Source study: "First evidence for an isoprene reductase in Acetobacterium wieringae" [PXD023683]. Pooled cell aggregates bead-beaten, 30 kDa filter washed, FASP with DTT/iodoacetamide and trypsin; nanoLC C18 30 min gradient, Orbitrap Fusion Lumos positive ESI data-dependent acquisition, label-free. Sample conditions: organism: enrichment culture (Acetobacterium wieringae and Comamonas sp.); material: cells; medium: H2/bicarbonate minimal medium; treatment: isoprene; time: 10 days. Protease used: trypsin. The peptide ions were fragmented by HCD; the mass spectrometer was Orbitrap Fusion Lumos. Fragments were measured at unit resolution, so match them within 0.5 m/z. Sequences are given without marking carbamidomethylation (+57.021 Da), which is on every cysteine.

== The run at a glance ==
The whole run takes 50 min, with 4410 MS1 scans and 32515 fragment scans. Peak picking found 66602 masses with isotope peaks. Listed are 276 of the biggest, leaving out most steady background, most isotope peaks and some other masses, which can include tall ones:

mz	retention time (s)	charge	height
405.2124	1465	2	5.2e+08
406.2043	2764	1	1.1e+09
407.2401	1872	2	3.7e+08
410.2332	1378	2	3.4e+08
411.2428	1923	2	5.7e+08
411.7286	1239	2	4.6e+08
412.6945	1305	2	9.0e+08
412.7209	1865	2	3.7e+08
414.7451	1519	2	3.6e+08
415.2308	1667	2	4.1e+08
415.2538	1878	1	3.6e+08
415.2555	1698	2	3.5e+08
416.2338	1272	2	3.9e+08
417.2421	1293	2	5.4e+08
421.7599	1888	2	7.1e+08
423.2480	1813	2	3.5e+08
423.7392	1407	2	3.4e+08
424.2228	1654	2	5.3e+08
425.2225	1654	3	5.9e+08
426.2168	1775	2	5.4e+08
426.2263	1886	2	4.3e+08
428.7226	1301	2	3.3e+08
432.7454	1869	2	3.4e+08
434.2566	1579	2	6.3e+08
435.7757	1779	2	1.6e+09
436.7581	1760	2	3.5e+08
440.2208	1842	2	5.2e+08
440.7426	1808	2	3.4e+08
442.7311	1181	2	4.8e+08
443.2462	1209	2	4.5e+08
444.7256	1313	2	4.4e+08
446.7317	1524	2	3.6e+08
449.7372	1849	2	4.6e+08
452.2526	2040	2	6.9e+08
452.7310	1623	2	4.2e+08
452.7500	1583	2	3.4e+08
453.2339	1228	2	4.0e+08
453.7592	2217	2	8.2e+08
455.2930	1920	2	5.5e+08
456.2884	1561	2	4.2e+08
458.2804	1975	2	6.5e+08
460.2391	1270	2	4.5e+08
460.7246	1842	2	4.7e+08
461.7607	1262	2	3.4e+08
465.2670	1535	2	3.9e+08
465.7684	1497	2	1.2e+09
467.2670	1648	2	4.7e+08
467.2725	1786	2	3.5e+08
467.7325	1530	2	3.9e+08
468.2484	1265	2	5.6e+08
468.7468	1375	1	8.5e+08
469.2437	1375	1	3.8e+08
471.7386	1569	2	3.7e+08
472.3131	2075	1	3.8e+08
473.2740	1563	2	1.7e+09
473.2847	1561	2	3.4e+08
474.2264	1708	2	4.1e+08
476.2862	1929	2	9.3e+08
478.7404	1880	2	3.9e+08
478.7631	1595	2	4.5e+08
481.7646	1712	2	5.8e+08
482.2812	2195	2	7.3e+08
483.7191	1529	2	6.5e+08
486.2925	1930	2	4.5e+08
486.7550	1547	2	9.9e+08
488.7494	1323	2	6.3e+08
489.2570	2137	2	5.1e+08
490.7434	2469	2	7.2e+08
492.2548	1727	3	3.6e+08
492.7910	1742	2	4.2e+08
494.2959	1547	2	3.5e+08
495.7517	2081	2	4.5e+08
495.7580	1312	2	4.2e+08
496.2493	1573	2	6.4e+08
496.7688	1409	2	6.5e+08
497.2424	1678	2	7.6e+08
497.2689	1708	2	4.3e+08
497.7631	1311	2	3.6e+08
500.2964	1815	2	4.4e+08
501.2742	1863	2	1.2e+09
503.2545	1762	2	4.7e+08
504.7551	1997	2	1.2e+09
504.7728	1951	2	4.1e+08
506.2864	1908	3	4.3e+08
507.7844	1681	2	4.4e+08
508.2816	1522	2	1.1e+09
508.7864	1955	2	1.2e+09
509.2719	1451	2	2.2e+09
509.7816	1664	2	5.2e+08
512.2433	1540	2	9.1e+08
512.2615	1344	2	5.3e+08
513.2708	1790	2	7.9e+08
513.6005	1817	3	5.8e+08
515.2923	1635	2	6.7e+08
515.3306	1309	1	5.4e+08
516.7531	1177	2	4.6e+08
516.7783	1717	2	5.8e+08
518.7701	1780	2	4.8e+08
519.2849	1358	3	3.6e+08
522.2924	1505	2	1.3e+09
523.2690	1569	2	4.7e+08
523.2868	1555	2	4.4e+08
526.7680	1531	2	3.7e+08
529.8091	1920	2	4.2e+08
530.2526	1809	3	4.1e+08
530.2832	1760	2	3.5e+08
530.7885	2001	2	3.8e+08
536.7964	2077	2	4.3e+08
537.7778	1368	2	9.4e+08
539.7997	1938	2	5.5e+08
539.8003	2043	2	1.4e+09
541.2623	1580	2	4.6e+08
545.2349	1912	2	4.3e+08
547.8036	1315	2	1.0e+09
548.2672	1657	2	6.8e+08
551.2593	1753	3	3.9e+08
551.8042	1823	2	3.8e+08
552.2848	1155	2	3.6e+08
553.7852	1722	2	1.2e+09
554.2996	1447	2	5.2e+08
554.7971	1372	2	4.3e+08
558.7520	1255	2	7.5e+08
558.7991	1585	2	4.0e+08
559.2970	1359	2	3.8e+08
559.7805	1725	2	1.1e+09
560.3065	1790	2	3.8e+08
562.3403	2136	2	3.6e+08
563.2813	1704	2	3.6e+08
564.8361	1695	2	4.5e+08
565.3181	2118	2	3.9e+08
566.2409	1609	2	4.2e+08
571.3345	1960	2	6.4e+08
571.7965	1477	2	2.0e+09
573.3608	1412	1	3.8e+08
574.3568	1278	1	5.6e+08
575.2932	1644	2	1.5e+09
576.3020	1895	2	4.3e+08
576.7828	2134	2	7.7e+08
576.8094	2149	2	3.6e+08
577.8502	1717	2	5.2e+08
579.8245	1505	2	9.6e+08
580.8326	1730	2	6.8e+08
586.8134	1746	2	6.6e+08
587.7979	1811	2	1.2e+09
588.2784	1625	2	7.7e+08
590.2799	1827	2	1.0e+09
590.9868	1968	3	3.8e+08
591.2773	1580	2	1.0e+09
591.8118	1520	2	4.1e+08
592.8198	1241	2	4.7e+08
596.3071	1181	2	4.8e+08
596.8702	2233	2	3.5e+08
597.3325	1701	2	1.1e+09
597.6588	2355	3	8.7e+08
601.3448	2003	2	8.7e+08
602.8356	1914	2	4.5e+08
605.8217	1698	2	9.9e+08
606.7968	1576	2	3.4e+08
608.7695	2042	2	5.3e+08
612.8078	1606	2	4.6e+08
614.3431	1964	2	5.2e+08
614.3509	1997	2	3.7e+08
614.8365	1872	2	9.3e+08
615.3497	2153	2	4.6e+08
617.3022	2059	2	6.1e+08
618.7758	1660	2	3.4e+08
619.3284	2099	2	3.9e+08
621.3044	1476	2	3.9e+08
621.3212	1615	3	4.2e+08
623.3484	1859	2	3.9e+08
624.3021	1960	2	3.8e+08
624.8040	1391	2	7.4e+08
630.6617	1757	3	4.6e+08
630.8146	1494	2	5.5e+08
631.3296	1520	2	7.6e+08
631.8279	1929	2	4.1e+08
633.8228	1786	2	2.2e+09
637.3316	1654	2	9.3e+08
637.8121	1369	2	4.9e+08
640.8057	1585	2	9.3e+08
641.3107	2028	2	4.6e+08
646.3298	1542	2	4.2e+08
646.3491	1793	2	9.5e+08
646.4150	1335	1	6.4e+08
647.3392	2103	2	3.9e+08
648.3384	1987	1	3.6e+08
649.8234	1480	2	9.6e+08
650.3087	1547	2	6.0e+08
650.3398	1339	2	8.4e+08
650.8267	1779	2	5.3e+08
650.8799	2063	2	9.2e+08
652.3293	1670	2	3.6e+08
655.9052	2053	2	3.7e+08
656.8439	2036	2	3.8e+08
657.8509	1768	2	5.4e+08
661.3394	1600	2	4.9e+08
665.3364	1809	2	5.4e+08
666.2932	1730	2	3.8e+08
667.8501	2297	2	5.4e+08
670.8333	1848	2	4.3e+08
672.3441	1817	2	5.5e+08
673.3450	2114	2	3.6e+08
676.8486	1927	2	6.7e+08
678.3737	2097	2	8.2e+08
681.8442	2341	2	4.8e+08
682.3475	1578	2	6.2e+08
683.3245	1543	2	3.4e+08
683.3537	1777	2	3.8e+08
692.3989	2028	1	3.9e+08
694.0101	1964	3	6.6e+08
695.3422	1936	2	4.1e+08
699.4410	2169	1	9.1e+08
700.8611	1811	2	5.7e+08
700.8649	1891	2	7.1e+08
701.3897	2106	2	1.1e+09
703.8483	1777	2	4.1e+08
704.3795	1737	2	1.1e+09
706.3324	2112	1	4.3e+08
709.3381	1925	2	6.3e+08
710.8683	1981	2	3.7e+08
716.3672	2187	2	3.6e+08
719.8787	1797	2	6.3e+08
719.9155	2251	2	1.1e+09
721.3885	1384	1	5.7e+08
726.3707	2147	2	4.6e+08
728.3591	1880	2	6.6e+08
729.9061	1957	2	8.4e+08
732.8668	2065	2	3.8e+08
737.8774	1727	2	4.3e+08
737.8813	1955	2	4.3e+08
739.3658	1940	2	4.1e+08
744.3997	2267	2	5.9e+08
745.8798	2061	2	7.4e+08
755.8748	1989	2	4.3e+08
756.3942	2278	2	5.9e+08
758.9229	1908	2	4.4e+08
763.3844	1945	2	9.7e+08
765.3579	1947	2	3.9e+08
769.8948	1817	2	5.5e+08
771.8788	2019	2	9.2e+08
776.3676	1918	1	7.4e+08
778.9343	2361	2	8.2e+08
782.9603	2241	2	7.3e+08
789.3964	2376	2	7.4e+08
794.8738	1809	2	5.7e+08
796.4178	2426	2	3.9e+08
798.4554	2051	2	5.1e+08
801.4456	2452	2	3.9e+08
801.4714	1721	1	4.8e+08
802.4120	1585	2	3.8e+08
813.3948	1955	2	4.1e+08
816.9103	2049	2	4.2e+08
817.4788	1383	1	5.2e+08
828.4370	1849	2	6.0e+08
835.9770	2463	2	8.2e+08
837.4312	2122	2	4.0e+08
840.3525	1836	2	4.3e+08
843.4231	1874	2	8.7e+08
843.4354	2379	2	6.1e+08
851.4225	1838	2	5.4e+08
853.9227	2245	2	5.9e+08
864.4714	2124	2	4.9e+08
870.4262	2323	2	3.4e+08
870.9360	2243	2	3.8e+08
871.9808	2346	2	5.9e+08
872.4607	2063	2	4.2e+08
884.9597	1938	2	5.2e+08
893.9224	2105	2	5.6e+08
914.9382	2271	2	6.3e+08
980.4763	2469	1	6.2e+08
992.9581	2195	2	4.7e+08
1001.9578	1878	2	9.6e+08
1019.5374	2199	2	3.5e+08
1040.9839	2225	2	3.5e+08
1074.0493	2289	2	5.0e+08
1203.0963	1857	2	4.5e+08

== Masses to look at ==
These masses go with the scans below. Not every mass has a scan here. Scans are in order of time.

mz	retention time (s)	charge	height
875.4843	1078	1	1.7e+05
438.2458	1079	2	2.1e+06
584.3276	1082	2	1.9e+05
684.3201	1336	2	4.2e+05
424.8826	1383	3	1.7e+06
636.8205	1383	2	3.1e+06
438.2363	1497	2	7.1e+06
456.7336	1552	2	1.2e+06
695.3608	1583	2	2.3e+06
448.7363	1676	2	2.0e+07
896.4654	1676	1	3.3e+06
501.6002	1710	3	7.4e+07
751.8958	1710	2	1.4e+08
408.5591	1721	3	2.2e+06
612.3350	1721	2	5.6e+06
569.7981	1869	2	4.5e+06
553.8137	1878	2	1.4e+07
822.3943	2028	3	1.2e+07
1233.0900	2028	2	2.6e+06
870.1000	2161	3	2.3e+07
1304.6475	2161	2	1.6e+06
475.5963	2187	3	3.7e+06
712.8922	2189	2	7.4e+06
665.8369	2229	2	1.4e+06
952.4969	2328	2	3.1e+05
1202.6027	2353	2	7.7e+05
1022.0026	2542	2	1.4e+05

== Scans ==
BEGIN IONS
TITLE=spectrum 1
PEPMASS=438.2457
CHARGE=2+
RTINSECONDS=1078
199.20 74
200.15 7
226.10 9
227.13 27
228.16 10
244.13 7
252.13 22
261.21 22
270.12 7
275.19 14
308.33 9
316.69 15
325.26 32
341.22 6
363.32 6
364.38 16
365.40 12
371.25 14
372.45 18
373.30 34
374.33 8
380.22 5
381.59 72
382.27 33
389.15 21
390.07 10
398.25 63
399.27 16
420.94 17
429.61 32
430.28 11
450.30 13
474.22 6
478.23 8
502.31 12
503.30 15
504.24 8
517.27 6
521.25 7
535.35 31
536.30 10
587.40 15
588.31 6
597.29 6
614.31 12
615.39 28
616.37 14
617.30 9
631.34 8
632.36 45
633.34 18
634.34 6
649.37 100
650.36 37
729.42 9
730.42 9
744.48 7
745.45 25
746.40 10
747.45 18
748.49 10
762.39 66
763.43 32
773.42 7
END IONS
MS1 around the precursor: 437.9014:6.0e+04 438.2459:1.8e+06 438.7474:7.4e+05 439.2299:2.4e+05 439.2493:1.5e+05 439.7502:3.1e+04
Assignments: {"261.21": "y2", "398.25": "y3", "535.35": "y4", "649.37": "y5", "325.26": "y5(2+)", "762.39": "y6", "227.13": "b2", "341.22": "b3", "478.23": "b4", "615.39": "b5", "729.42": "b6", "244.13": "y2-17", "380.22": "y3-18", "517.27": "y4-18", "744.48": "y6-18", "745.45": "y6-17", "597.29": "b5-18", "199.20": "a2", "587.40": "a5", "429.61": "precursor-18(2+)", "399.27": "y3 iso1", "536.30": "y4 iso1", "616.37": "b5 iso1", "650.36": "y5 iso1", "746.40": "y6-17 iso1", "763.43": "y6 iso1"}
Suggested sequence: ILNHHNK, probability 90%

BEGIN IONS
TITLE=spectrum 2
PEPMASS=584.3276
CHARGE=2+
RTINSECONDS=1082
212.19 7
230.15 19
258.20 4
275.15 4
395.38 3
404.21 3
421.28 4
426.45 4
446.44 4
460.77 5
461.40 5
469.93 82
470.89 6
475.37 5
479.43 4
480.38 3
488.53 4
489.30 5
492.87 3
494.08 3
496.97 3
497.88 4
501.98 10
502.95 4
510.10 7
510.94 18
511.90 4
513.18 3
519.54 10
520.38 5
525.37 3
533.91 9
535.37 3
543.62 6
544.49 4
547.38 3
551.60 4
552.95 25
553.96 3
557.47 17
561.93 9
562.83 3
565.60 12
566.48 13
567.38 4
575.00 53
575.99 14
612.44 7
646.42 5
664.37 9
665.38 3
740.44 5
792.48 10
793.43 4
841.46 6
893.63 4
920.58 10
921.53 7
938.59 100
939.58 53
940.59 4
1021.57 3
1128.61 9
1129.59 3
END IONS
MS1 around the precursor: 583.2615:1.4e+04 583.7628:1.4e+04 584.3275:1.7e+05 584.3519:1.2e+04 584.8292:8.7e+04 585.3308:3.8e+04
Assignments: {"275.15": "y2", "475.37": "y4", "612.44": "y5", "740.44": "y6", "841.46": "y7", "938.59": "y8", "469.93": "y8(2+)", "533.91": "y9(2+)", "230.15": "b2", "893.63": "b8", "1021.57": "b9", "258.20": "y2-17", "920.58": "y8-18", "212.19": "b2-18", "575.00": "precursor-18(2+)", "939.58": "y8 iso1"}
Suggested sequence: TKPTQHTVQK, probability 99%

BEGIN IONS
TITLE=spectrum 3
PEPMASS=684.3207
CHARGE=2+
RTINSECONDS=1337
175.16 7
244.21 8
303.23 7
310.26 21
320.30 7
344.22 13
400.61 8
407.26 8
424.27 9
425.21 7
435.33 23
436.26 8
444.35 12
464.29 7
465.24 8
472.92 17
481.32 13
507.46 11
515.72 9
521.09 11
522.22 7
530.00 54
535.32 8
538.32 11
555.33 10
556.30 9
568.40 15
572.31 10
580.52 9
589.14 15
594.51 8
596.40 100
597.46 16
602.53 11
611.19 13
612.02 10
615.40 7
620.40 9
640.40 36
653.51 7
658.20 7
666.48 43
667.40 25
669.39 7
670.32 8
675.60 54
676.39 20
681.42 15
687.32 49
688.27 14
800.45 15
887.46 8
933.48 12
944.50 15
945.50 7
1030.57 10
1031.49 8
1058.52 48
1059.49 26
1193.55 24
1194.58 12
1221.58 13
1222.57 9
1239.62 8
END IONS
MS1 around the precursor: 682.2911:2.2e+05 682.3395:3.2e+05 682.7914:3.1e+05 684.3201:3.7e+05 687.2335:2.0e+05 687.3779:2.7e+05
Assignments: {"310.26": "y2", "424.27": "y3", "481.32": "y4", "568.40": "y5", "681.42": "y6", "933.48": "y8", "320.30": "b2", "435.33": "b3", "572.31": "b4", "687.32": "b5", "344.22": "b5(2+)", "800.45": "b6", "887.46": "b7", "444.35": "b7(2+)", "944.50": "b8", "472.92": "b8(2+)", "1058.52": "b9", "530.00": "b9(2+)", "1221.58": "b10", "464.29": "y4-17", "303.23": "b2-17", "555.33": "b4-17", "669.39": "b5-18", "670.32": "b5-17", "1030.57": "y9-18 or a9", "675.60": "precursor-18(2+)", "436.26": "b3 iso1", "688.27": "b5 iso1", "945.50": "b8 iso1", "1059.49": "b9 iso1", "1222.57": "b10 iso1"}
Suggested sequence: YRDHDLSGNYK, probability 99%

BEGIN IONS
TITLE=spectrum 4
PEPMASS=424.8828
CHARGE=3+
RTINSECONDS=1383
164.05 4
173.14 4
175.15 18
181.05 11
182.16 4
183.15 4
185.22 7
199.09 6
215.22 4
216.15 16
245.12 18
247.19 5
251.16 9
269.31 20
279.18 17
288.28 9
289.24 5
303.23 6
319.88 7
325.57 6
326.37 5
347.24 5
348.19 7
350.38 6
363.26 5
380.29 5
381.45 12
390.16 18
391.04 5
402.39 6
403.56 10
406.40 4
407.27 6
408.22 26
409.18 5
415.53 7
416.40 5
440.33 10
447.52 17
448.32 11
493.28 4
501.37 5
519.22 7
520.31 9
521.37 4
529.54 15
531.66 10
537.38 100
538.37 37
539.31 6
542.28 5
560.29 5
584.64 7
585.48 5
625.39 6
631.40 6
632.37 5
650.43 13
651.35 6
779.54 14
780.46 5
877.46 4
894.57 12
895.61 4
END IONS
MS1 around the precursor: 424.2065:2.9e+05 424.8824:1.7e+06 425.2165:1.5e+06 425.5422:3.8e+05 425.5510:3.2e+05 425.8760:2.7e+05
Assignments: {"175.15": "y1", "303.23": "y2", "440.33": "y3", "537.38": "y4", "269.31": "y4(2+)", "650.43": "y5", "779.54": "y6", "894.57": "y7", "529.54": "y8(2+)", "216.15": "b2", "381.45": "y6-18(2+)", "199.09": "b2-17", "408.22": "b7-18(2+)", "390.16": "y6(2+) or y9-18(3+)", "520.31": "y4-17 or y8-18(2+)", "538.37": "y4 iso1", "651.35": "y5 iso1", "780.46": "y6 iso1", "895.61": "y7 iso1"}
Suggested sequence: SQYDEIPHKR, probability 99%

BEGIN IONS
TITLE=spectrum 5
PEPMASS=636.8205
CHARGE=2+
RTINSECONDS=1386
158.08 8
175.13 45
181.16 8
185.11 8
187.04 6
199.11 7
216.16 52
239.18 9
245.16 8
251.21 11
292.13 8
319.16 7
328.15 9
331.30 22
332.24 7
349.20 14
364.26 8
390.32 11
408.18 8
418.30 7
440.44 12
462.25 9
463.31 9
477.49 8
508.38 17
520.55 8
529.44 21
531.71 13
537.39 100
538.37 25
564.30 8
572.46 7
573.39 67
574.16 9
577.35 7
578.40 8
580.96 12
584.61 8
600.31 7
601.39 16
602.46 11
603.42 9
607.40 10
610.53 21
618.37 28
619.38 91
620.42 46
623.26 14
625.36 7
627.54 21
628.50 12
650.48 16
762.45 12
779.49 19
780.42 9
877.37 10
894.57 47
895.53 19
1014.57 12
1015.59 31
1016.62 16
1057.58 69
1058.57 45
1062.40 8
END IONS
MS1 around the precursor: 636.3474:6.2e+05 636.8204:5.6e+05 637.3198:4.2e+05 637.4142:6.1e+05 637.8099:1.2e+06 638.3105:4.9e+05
The same neutral mass as scan 4, at another charge and at about the same time. The peaks in common include scan 4's b2, y1, y3, y4, y5, y6, y7 and y8(2+).
Assignments: {"175.13": "y1", "440.44": "y3", "537.39": "y4", "650.48": "y5", "779.49": "y6", "390.32": "y6(2+)", "894.57": "y7", "1057.58": "y8", "529.44": "y8(2+)", "216.16": "b2", "623.26": "b5", "158.08": "y1-17", "762.45": "y6-17", "199.11": "b2-17", "538.37": "y4 iso1", "780.42": "y6 iso1", "895.53": "y7 iso1", "1058.57": "y8 iso1"}
Suggested sequence: SQYDEIPHKR, probability 99%

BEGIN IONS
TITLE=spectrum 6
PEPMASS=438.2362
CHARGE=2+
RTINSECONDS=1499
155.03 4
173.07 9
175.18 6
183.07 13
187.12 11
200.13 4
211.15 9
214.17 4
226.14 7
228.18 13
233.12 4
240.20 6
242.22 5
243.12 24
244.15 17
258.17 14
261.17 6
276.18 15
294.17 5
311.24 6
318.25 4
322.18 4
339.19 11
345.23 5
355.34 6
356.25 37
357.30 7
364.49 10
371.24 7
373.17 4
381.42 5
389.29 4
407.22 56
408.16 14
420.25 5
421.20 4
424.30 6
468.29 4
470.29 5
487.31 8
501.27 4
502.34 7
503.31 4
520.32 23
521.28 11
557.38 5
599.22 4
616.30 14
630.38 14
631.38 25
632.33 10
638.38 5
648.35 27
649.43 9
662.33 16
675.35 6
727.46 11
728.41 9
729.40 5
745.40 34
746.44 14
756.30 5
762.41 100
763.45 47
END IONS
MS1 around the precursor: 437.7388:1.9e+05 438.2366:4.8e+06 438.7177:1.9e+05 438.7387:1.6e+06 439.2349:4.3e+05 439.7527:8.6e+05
Assignments: {"276.18": "y2", "407.22": "y3", "520.32": "y4", "648.35": "y5", "762.41": "y6", "228.18": "b2", "356.25": "b3", "729.40": "b6", "258.17": "y2-18", "389.29": "y3-18", "502.34": "y4-18", "630.38": "y5-18", "631.38": "y5-17", "745.40": "y6-17", "211.15": "b2-17", "339.19": "b3-17", "200.13": "a2", "357.30": "b3 iso1", "408.16": "y3 iso1", "521.28": "y4 iso1", "632.33": "y5-17 iso1", "649.43": "y5 iso1", "746.44": "y6-17 iso1", "763.45": "y6 iso1"}
Suggested sequence: INQIMEK, probability 98%

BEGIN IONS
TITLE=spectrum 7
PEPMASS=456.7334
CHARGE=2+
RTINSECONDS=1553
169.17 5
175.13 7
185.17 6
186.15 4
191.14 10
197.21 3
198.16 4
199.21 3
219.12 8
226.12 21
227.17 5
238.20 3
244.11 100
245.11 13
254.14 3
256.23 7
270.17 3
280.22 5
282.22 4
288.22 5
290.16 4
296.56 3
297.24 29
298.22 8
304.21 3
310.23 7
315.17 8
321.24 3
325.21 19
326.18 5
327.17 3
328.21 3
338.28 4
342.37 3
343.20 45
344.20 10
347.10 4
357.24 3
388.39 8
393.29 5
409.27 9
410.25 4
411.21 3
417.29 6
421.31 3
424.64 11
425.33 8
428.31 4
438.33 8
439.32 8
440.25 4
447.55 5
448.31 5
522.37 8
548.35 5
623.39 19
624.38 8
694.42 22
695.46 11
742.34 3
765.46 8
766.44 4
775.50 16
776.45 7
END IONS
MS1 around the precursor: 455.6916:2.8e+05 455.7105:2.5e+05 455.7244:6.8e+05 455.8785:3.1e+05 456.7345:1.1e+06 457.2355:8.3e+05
Assignments: {"175.13": "y1", "338.28": "y2", "409.27": "y3", "522.37": "y4", "623.39": "y5", "694.42": "y6", "765.46": "y7", "219.12": "b2", "290.16": "b3", "321.24": "y2-17", "191.14": "a2", "624.38": "y5 iso1", "695.46": "y6 iso1", "766.44": "y7 iso1"}
Suggested sequence: M[+15.9949]AATLAYR, probability 90%

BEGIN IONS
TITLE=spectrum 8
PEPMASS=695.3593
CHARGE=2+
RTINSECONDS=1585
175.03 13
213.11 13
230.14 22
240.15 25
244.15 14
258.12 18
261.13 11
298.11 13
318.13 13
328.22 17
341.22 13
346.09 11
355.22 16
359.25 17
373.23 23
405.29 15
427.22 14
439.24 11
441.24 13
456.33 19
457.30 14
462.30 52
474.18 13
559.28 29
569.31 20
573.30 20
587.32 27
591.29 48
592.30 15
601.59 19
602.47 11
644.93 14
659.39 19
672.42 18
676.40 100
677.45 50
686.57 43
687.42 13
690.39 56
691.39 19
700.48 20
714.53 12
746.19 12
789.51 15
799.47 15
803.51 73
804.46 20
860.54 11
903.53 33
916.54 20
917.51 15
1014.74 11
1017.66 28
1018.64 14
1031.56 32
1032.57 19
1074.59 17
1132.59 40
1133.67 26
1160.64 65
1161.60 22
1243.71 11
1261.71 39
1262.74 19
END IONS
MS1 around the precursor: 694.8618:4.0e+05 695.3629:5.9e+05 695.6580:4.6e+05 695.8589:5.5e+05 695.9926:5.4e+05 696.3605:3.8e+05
Assignments: {"261.13": "y2", "318.13": "y3", "405.29": "y4", "462.30": "y5", "591.29": "y6", "690.39": "y7", "803.51": "y8", "916.54": "y9", "1017.66": "y10", "1132.59": "y11", "1261.71": "y12", "258.12": "b2", "373.23": "b3", "474.18": "b4", "587.32": "b5", "700.48": "b6", "799.47": "b7", "1243.71": "b12", "244.15": "y2-17", "573.30": "y6-18", "240.15": "b2-18", "355.22": "b3-18", "456.33": "b4-18", "569.31": "b5-18", "230.14": "a2", "559.28": "a5", "672.42": "y7-18 or a6", "686.57": "precursor-18(2+)", "592.30": "y6 iso1", "691.39": "y7 iso1", "804.46": "y8 iso1", "917.51": "y9 iso1", "1018.64": "y10 iso1", "1133.67": "y11 iso1", "1262.74": "y12 iso1"}
Suggested sequence: KEDTIIVEGSGNK, probability 90%

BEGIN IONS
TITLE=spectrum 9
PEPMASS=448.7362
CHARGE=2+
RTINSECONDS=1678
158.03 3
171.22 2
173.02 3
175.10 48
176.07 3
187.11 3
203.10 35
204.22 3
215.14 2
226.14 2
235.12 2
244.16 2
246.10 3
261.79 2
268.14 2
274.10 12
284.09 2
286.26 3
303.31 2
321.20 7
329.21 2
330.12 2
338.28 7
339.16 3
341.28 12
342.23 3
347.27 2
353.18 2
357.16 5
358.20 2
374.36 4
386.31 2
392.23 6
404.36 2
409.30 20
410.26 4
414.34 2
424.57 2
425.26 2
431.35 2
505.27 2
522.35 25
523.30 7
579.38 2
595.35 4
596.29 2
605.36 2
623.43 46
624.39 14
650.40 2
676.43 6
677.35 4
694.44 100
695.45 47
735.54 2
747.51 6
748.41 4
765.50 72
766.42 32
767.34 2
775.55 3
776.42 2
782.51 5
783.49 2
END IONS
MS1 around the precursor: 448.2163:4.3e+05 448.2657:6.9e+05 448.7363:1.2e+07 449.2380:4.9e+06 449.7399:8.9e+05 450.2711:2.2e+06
Relative to scan 7, the neutral mass is about 15.99 Da lighter. Recurring here: that scan's y2, y3, y4, y5, y6 and y7. Moved by the same mass: scan 7's b2 to 203.10, b3 to 274.10.
Assignments: {"338.28": "y2", "409.30": "y3", "522.35": "y4", "623.43": "y5", "694.44": "y6", "765.50": "y7", "203.10": "b2", "274.10": "b3", "321.20": "y2-17", "392.23": "y3-17", "676.43": "y6-18", "747.51": "y7-18", "357.16": "b4-18", "246.10": "a3", "175.10": "a2 or y1", "410.26": "y3 iso1", "523.30": "y4 iso1", "624.39": "y5 iso1", "695.45": "y6 iso1", "766.42": "y7 iso1"}
Suggested sequence: MAATLAYR, probability 99%

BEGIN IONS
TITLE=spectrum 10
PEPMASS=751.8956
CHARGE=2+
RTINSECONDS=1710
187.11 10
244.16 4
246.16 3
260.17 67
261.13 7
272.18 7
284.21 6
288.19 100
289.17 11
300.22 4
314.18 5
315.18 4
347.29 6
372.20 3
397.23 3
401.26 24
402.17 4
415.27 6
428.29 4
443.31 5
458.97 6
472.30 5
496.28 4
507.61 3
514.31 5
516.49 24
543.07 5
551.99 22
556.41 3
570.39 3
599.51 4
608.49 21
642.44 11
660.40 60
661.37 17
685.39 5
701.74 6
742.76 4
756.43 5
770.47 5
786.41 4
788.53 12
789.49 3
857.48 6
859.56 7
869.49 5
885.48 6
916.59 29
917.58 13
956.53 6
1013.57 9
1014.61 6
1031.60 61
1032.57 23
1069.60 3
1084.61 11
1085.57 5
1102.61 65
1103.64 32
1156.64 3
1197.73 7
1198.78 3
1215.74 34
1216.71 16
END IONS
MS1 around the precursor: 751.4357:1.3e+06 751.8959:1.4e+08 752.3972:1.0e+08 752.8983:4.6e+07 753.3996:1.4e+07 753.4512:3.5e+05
Assignments: {"246.16": "y2", "347.29": "y3", "660.40": "y6", "788.53": "y7", "859.56": "y8", "916.59": "y9", "458.97": "y9(2+)", "1031.60": "y10", "516.49": "y10(2+)", "1102.61": "y11", "551.99": "y11(2+)", "1215.74": "y12", "608.49": "y12(2+)", "288.19": "b2", "401.26": "b3", "472.30": "b4", "1156.64": "b11", "642.44": "y6-18", "770.47": "y7-18", "1084.61": "y11-18", "1197.73": "y12-18", "570.39": "b5-17", "260.17": "a2", "1013.57": "y10-18 or a10", "402.17": "b3 iso1", "661.37": "y6 iso1", "789.49": "y7 iso1", "917.58": "y9 iso1", "1032.57": "y10 iso1", "1103.64": "y11 iso1", "1216.71": "y12 iso1"}
Suggested sequence: TWLAN[+0.9840]GAKPTDTVK, probability 98%

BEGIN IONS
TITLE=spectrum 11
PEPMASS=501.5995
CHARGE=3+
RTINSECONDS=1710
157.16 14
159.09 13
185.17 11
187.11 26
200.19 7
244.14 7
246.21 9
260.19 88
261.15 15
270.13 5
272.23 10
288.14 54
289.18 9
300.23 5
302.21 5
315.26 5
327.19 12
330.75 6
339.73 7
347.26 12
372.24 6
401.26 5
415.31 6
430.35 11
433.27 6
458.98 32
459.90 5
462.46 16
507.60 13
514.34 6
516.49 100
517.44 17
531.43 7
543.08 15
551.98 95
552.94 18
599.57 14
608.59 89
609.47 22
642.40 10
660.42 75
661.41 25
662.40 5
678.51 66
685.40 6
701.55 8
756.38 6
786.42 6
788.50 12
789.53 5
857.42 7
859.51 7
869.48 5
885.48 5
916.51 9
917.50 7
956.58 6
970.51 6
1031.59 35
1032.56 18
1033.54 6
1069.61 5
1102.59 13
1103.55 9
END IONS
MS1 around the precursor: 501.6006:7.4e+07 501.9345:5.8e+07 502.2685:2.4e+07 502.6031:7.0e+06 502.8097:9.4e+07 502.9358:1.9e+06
The same neutral mass as scan 10, in a different charge state and at about the same time. The peaks in common include scan 10's y8, y9, y9(2+), y10, y10(2+), y11, y11(2+) and y12(2+).
Assignments: {"246.21": "y2", "347.26": "y3", "660.42": "y6", "330.75": "y6(2+)", "788.50": "y7", "859.51": "y8", "430.35": "y8(2+)", "916.51": "y9", "458.98": "y9(2+)", "1031.59": "y10", "516.49": "y10(2+)", "1102.59": "y11", "551.98": "y11(2+)", "608.59": "y12(2+)", "701.55": "y13(2+)", "288.14": "b2", "401.26": "b3", "642.40": "y6-18", "599.57": "y12-18(2+)", "270.13": "b2-18", "260.19": "a2", "159.09": "Imm-W", "661.41": "y6 iso1", "789.53": "y7 iso1", "917.50": "y9 iso1", "1032.56": "y10 iso1", "1103.55": "y11 iso1"}
Suggested sequence: TWLAN[+0.9840]GAKPTDTVK, probability 98%

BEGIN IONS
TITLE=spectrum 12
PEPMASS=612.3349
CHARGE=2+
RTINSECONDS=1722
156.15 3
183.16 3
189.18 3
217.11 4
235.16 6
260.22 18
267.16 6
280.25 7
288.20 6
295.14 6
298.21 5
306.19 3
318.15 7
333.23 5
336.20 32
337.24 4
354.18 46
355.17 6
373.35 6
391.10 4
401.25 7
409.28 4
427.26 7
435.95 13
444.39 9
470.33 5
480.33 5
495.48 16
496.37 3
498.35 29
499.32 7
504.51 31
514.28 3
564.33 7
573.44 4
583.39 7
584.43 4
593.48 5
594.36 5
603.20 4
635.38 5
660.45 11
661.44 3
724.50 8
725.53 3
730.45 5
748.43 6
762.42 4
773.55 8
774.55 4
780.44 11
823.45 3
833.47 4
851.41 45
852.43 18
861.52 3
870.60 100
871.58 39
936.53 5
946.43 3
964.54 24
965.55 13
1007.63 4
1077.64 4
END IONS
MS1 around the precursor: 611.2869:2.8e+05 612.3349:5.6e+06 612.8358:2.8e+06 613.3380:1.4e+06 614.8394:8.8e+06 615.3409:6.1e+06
Assignments: {"260.22": "y2", "373.35": "y3", "444.39": "y4", "573.44": "y5", "660.45": "y6", "773.55": "y7", "870.60": "y8", "435.95": "y8(2+)", "1007.63": "y9", "504.51": "y9(2+)", "217.11": "b2", "354.18": "b3", "564.33": "b5", "780.44": "b7", "851.41": "b8", "964.54": "b9", "1077.64": "b10", "495.48": "y9-18(2+)", "336.20": "b3-18", "762.42": "b7-18", "833.47": "b8-18", "946.43": "b9-18", "189.18": "a2", "823.45": "a8", "936.53": "a9", "355.17": "b3 iso1", "661.44": "y6 iso1", "774.55": "y7 iso1", "852.43": "b8 iso1", "871.58": "y8 iso1", "965.55": "b9 iso1"}
Suggested sequence: SEHPLSEAIIK, probability 99%

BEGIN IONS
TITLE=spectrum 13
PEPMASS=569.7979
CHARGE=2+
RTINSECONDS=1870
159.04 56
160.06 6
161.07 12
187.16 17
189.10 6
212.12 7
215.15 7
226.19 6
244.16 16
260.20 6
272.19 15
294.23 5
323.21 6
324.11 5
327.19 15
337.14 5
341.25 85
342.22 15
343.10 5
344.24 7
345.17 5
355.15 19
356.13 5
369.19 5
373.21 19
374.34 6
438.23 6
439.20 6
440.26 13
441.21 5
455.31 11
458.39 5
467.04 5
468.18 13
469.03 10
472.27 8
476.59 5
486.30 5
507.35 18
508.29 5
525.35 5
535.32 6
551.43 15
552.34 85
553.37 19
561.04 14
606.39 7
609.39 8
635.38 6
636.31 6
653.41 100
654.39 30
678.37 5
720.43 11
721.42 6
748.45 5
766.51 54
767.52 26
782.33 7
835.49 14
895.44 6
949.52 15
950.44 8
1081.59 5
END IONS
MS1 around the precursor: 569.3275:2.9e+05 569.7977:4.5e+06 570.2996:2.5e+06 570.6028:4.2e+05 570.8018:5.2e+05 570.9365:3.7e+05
Assignments: {"244.16": "y2", "341.25": "y3", "455.31": "y4", "552.34": "y5", "653.41": "y6", "327.19": "y6(2+)", "766.51": "y7", "187.16": "b2", "373.21": "b3", "486.30": "b4", "895.44": "b8", "226.19": "y2-18", "323.21": "y3-18", "438.23": "y4-17", "535.32": "y5-17", "635.38": "y6-18", "748.45": "y7-18", "355.15": "b3-18", "468.18": "b4-18", "458.39": "a4", "561.04": "precursor-18(2+)", "374.34": "b3 iso1", "553.37": "y5 iso1", "654.39": "y6 iso1", "767.52": "y7 iso1"}
Suggested sequence: EGWITPNPPK, probability 99%

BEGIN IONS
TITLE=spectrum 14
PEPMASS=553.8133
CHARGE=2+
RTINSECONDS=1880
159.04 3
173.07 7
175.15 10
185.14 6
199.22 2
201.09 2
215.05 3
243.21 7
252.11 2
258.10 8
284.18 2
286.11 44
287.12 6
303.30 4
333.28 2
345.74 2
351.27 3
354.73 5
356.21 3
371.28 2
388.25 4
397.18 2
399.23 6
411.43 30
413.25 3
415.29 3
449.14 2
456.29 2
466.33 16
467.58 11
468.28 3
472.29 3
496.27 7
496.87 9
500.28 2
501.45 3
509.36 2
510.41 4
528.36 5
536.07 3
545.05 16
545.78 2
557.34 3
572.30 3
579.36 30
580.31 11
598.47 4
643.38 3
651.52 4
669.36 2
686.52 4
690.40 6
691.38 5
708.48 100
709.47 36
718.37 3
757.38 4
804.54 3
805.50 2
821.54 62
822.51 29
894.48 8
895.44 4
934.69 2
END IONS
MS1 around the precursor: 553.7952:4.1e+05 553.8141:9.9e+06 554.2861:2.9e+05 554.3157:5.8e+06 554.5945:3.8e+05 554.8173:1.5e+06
Assignments: {"175.15": "y1", "303.30": "y2", "466.33": "y3", "579.36": "y4", "708.48": "y5", "821.54": "y6", "411.43": "y6(2+)", "934.69": "y7", "173.07": "b2", "286.11": "b3", "399.23": "b4", "528.36": "b5", "690.40": "y5-18", "258.10": "a3", "371.28": "a4", "500.28": "a5", "545.05": "precursor-18(2+)", "580.31": "y4 iso1", "709.47": "y5 iso1", "822.51": "y6 iso1"}
Suggested sequence: DGLIEIYKR, probability 99%

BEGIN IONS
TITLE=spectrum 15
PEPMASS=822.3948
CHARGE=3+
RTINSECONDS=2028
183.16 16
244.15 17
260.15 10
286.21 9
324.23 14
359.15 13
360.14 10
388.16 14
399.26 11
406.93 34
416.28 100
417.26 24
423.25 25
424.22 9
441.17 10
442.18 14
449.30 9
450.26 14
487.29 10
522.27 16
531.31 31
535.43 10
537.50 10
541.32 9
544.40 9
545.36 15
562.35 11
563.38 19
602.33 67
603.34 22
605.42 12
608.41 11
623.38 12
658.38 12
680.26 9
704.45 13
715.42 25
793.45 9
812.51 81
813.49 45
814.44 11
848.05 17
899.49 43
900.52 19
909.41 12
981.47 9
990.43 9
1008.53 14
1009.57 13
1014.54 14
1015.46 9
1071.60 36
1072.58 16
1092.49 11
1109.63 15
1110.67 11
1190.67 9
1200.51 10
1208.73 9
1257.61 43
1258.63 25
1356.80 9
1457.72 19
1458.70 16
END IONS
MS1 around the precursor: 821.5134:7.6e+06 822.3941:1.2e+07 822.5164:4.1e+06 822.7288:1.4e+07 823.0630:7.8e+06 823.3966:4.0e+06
Assignments: {"359.15": "y3", "416.28": "y4", "531.31": "y5", "602.33": "y6", "715.42": "y7", "812.51": "y8", "406.93": "y8(2+)", "899.49": "y9", "450.26": "y9(2+)", "1014.54": "y10", "1071.60": "y11", "1200.51": "y12", "1257.61": "y13", "1356.80": "y14", "1457.72": "y15", "388.16": "b4", "487.29": "b5", "909.41": "b8", "1008.53": "b9", "1109.63": "b10", "1208.73": "b11", "399.26": "y4-17", "1190.67": "b11-18", "244.15": "y2-18 or b5(2+)", "990.43": "b9-18 or y19(2+)", "417.26": "y4 iso1", "603.34": "y6 iso1", "813.49": "y8 iso1", "900.52": "y9 iso1", "1015.46": "y10 iso1", "1072.58": "y11 iso1", "1110.67": "b10 iso1", "1258.63": "y13 iso1", "1458.70": "y15 iso1"}
Suggested sequence: GSNEVVWHVTVGEGDSPIADGPSR, probability 99%

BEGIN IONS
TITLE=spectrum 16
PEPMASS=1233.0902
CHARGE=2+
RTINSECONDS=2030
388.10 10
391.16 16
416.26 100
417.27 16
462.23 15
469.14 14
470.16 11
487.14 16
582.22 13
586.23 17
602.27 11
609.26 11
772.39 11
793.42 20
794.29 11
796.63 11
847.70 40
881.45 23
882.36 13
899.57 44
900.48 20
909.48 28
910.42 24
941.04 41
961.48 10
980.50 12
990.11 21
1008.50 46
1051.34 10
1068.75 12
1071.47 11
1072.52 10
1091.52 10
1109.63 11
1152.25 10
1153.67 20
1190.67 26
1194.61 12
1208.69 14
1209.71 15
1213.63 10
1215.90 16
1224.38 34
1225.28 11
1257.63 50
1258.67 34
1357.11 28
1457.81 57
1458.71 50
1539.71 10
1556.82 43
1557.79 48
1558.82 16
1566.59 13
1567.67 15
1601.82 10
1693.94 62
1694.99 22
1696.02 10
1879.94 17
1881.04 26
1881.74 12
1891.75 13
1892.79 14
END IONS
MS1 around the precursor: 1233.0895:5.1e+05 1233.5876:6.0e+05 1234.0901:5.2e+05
The same neutral mass as scan 15, in a different charge state and at about the same time. The peaks in common include that scan's b10, b11, y4, y6, y9, y11, y13 and y15.
Assignments: {"416.26": "y4", "602.27": "y6", "899.57": "y9", "1071.47": "y11", "1257.63": "y13", "1457.81": "y15", "1556.82": "y16", "1693.94": "y17", "847.70": "y17(2+)", "1879.94": "y18", "990.11": "y19(2+)", "388.10": "b4", "487.14": "b5", "586.23": "b6", "772.39": "b7", "909.48": "b8", "1008.50": "b9", "1109.63": "b10", "1208.69": "b11", "1152.25": "y22-18(2+)", "1091.52": "b10-18", "1190.67": "b11-18", "881.45": "a8", "980.50": "a9", "1224.38": "precursor-18(2+)", "417.27": "y4 iso1", "900.48": "y9 iso1", "1258.67": "y13 iso1", "1458.71": "y15 iso1", "1557.79": "y16 iso1", "1694.99": "y17 iso1"}
Suggested sequence: GSNEVVWHVTVGEGDSPIADGPSR, probability 99%

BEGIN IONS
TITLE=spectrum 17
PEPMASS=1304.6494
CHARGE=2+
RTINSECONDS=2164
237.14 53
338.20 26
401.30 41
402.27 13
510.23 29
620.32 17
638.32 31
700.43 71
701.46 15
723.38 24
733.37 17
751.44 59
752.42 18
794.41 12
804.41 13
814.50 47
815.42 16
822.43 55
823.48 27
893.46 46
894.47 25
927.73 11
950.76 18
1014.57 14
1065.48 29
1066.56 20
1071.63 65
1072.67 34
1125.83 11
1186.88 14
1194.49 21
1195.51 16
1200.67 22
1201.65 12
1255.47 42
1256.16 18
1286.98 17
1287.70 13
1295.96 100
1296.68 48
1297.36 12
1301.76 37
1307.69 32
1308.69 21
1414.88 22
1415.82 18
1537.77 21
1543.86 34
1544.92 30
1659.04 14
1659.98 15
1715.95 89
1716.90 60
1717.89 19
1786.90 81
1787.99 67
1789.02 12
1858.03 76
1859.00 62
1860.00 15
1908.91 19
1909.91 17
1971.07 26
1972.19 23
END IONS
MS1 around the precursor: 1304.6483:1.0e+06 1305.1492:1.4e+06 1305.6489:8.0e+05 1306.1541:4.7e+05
Assignments: {"401.30": "y3", "700.43": "y6", "814.50": "y7", "927.73": "y8", "1014.57": "y9", "1071.63": "y10", "1200.67": "y11", "1301.76": "y12", "1414.88": "y13", "1543.86": "y14", "1659.04": "y15", "1715.95": "y16", "1786.90": "y17", "1858.03": "y18", "1971.07": "y19", "1186.88": "y23(2+)", "1255.47": "y24(2+)", "237.14": "b2", "338.20": "b3", "510.23": "b5", "638.32": "b6", "751.44": "b7", "822.43": "b8", "893.46": "b9", "1065.48": "b11", "1194.49": "b12", "1307.69": "b13", "1537.77": "b15", "1908.91": "b19", "620.32": "b6-18", "733.37": "b7-18", "804.41": "b8-18", "723.38": "a7", "794.41": "a8", "1295.96": "precursor-18(2+)", "402.27": "y3 iso1", "701.46": "y6 iso1", "752.42": "b7 iso1", "815.42": "y7 iso1", "823.48": "b8 iso1", "894.47": "b9 iso1", "1066.56": "b11 iso1", "1072.67": "y10 iso1", "1195.51": "b12 iso1", "1201.65": "y11 iso1", "1308.69": "b13 iso1", "1415.82": "y13 iso1", "1544.92": "y14 iso1", "1659.98": "y15 iso1", "1716.90": "y16 iso1", "1787.99": "y17 iso1", "1859.00": "y18 iso1", "1909.91": "b19 iso1", "1972.19": "y19 iso1"}
Suggested sequence: VHTGDQLAAGDEITEGSINPSDILR, probability 99%

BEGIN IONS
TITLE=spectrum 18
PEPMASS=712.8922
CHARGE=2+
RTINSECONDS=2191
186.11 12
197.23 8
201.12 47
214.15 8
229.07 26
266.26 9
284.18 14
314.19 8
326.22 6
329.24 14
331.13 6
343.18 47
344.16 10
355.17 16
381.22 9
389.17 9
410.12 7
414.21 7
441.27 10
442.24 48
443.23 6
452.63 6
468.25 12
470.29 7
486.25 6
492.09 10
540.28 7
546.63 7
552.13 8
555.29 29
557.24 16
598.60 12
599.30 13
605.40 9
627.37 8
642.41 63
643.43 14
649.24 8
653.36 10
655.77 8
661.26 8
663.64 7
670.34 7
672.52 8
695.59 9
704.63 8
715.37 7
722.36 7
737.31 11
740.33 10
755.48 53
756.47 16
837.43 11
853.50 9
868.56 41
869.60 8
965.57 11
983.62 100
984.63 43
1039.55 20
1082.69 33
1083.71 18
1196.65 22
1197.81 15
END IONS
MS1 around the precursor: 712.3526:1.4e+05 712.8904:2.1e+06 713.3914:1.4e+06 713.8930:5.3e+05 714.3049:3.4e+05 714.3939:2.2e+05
Assignments: {"284.18": "y2", "355.17": "y3", "555.29": "y5", "642.41": "y6", "755.48": "y7", "868.56": "y8", "983.62": "y9", "1082.69": "y10", "1196.65": "y11", "229.07": "b2", "343.18": "b3", "557.24": "b5", "670.34": "b6", "266.26": "y2-18", "326.22": "b3-17", "540.28": "b5-17", "653.36": "b6-17", "853.50": "b8-17", "201.12": "a2", "414.21": "a4", "442.24": "y4 or b4", "965.57": "b9-18 or y9-18", "643.43": "y6 iso1", "756.47": "y7 iso1", "869.60": "y8 iso1", "984.63": "y9 iso1", "1083.71": "y10 iso1", "1197.81": "y11 iso1"}
Suggested sequence: DLNVDLLSISAHK, probability 99%

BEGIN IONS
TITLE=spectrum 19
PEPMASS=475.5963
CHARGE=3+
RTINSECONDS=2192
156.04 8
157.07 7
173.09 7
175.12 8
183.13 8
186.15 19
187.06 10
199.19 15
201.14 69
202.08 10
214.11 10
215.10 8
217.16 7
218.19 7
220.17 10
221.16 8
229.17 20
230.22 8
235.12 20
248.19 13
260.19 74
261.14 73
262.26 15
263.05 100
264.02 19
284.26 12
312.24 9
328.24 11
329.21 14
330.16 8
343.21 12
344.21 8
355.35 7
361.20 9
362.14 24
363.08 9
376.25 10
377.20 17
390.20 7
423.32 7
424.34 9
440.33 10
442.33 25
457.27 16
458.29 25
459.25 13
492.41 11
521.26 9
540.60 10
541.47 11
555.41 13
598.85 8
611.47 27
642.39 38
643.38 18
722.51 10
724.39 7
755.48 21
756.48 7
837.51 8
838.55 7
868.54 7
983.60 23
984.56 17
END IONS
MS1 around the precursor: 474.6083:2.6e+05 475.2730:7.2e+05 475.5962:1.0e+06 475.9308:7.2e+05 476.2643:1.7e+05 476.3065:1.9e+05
Same neutral mass as scan 18, in a different charge state and at about the same time. Recurring here: that scan's b2, b3, y2, y3, y5, y6, y7 and y8.
Assignments: {"284.26": "y2", "355.35": "y3", "442.33": "y4", "555.41": "y5", "642.39": "y6", "755.48": "y7", "868.54": "y8", "598.85": "y11(2+)", "229.17": "b2", "343.21": "b3", "201.14": "a2", "424.34": "b4-18 or y4-18", "492.41": "y9(2+) or b9(2+)", "983.60": "y9 or b9", "643.38": "y6 iso1", "756.48": "y7 iso1"}
Suggested sequence: DLNVDLLSISAHK, probability 99%

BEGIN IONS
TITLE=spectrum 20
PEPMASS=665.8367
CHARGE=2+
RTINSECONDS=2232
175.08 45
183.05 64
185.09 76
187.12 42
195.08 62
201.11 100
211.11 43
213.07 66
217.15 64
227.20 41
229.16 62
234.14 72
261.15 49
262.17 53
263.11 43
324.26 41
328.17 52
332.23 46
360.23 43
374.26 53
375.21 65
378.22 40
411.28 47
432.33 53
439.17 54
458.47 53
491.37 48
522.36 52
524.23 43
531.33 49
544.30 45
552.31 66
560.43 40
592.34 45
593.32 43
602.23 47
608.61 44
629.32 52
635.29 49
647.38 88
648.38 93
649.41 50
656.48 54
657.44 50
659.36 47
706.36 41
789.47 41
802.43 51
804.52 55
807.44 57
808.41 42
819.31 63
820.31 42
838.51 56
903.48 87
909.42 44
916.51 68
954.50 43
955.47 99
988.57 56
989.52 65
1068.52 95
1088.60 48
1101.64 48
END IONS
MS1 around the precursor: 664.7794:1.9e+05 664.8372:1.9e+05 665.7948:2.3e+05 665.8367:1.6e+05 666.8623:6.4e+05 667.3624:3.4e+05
Assignments: none made
Suggested sequence: unassigned

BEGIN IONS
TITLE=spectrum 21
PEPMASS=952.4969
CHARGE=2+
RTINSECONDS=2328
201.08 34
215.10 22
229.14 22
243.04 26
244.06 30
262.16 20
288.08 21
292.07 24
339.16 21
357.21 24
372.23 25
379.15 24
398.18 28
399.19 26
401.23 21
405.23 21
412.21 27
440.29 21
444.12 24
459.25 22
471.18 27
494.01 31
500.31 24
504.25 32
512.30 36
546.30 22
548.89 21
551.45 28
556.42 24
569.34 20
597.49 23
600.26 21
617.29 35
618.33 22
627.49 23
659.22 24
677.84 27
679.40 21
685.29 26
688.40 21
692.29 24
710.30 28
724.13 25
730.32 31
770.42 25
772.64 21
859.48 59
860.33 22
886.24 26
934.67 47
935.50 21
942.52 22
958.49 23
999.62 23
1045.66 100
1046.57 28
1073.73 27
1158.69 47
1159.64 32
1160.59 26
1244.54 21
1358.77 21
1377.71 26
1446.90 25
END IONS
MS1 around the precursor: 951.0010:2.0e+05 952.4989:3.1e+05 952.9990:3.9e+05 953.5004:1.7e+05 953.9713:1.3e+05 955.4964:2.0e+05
Assignments: {"504.25": "y4", "617.29": "y5", "730.32": "y6", "958.49": "y8", "1045.66": "y9", "1158.69": "y10", "1358.77": "y12", "201.08": "b2", "459.25": "b4", "546.30": "b5", "244.06": "y2-17", "372.23": "y3-18", "600.26": "y5-17", "859.48": "y7 or b8", "1046.57": "y9 iso1", "1159.64": "y10 iso1"}
Suggested sequence: SLEESSLLSVEILNENK, probability 99%

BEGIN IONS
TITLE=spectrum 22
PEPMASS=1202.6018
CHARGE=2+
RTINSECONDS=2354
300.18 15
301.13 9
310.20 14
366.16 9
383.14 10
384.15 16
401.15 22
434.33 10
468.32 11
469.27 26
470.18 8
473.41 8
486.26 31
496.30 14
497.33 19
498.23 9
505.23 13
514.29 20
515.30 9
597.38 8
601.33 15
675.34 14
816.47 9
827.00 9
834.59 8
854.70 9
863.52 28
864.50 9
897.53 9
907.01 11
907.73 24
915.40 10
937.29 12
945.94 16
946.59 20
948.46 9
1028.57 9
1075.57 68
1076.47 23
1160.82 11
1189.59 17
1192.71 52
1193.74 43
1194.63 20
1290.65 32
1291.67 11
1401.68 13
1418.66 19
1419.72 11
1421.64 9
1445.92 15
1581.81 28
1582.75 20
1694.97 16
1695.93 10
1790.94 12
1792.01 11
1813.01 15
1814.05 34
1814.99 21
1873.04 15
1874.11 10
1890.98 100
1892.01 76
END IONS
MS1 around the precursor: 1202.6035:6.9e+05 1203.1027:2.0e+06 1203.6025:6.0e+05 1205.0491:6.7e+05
Assignments: {"434.33": "y3", "505.23": "y4", "675.34": "y6", "863.52": "y8", "1075.57": "y10", "1189.59": "y11", "1290.65": "y12", "1418.66": "y13", "1581.81": "y14", "1694.97": "y15", "897.53": "y16(2+)", "1890.98": "y17", "945.94": "y17(2+)", "401.15": "b5", "514.29": "b6", "601.33": "y5-17", "1401.68": "y13-17", "1873.04": "y17-18", "383.14": "b5-18", "384.15": "b5-17", "496.30": "b6-18", "497.33": "b6-17", "486.26": "a6", "498.23": "b6-17 iso1", "515.30": "b6 iso1", "864.50": "y8 iso1", "1076.47": "y10 iso1", "1291.67": "y12 iso1", "1419.72": "y13 iso1", "1582.75": "y14 iso1", "1695.93": "y15 iso1", "1874.11": "y17-18 iso1", "1892.01": "y17 iso1"}
Suggested sequence: ANASGIPVLYQTNPDGMGLATWK, probability 99%

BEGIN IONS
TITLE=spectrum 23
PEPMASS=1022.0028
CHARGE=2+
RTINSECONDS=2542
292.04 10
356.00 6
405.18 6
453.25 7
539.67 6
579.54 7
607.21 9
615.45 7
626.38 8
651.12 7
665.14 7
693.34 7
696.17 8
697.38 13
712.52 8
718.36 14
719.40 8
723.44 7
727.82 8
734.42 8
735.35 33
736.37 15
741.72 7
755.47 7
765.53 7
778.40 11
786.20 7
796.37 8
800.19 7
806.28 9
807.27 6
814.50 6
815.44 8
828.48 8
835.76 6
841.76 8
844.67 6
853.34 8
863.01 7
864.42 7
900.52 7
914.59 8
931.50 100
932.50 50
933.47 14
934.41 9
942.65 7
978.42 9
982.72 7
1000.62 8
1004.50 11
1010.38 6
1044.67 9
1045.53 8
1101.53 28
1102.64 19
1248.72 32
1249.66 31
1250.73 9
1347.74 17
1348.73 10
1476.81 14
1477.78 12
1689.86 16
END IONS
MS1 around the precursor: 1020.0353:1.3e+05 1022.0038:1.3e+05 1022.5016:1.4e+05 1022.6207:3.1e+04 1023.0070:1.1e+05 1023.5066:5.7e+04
Assignments: {"453.25": "y3", "735.35": "y6", "931.50": "y8", "1044.67": "y9", "1101.53": "y10", "1248.72": "y11", "1347.74": "y12", "1476.81": "y13", "292.04": "b3", "942.65": "b8", "718.36": "y6-17", "778.40": "b7-17", "719.40": "y6-17 iso1", "736.37": "y6 iso1", "932.50": "y8 iso1", "1102.64": "y10 iso1", "1249.66": "y11 iso1", "1348.73": "y12 iso1", "1477.78": "y13 iso1"}
Suggested sequence: GYAFQEVFGIPVPNAYDR, probability 99%

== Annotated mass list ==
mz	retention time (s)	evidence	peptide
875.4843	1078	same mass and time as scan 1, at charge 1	ILNHHNK
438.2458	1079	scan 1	ILNHHNK
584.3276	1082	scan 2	TKPTQHTVQK
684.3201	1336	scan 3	YRDHDLSGNYK
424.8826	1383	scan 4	SQYDEIPHKR
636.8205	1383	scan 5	SQYDEIPHKR
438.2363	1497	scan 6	INQIMEK
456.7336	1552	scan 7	M[+15.9949]AATLAYR
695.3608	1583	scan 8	KEDTIIVEGSGNK
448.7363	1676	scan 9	MAATLAYR
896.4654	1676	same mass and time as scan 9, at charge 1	MAATLAYR
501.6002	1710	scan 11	TWLAN[+0.9840]GAKPTDTVK
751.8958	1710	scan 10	TWLAN[+0.9840]GAKPTDTVK
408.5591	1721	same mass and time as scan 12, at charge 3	SEHPLSEAIIK
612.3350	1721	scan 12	SEHPLSEAIIK
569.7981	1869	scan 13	EGWITPNPPK
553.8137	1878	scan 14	DGLIEIYKR
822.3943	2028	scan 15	GSNEVVWHVTVGEGDSPIADGPSR
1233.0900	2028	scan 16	GSNEVVWHVTVGEGDSPIADGPSR
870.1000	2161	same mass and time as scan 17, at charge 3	VHTGDQLAAGDEITEGSINPSDILR
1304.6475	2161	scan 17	VHTGDQLAAGDEITEGSINPSDILR
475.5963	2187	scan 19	DLNVDLLSISAHK
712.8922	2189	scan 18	DLNVDLLSISAHK
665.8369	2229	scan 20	unknown
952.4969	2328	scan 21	SLEESSLLSVEILNENK
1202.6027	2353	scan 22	ANASGIPVLYQTNPDGMGLATWK
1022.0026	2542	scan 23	GYAFQEVFGIPVPNAYDR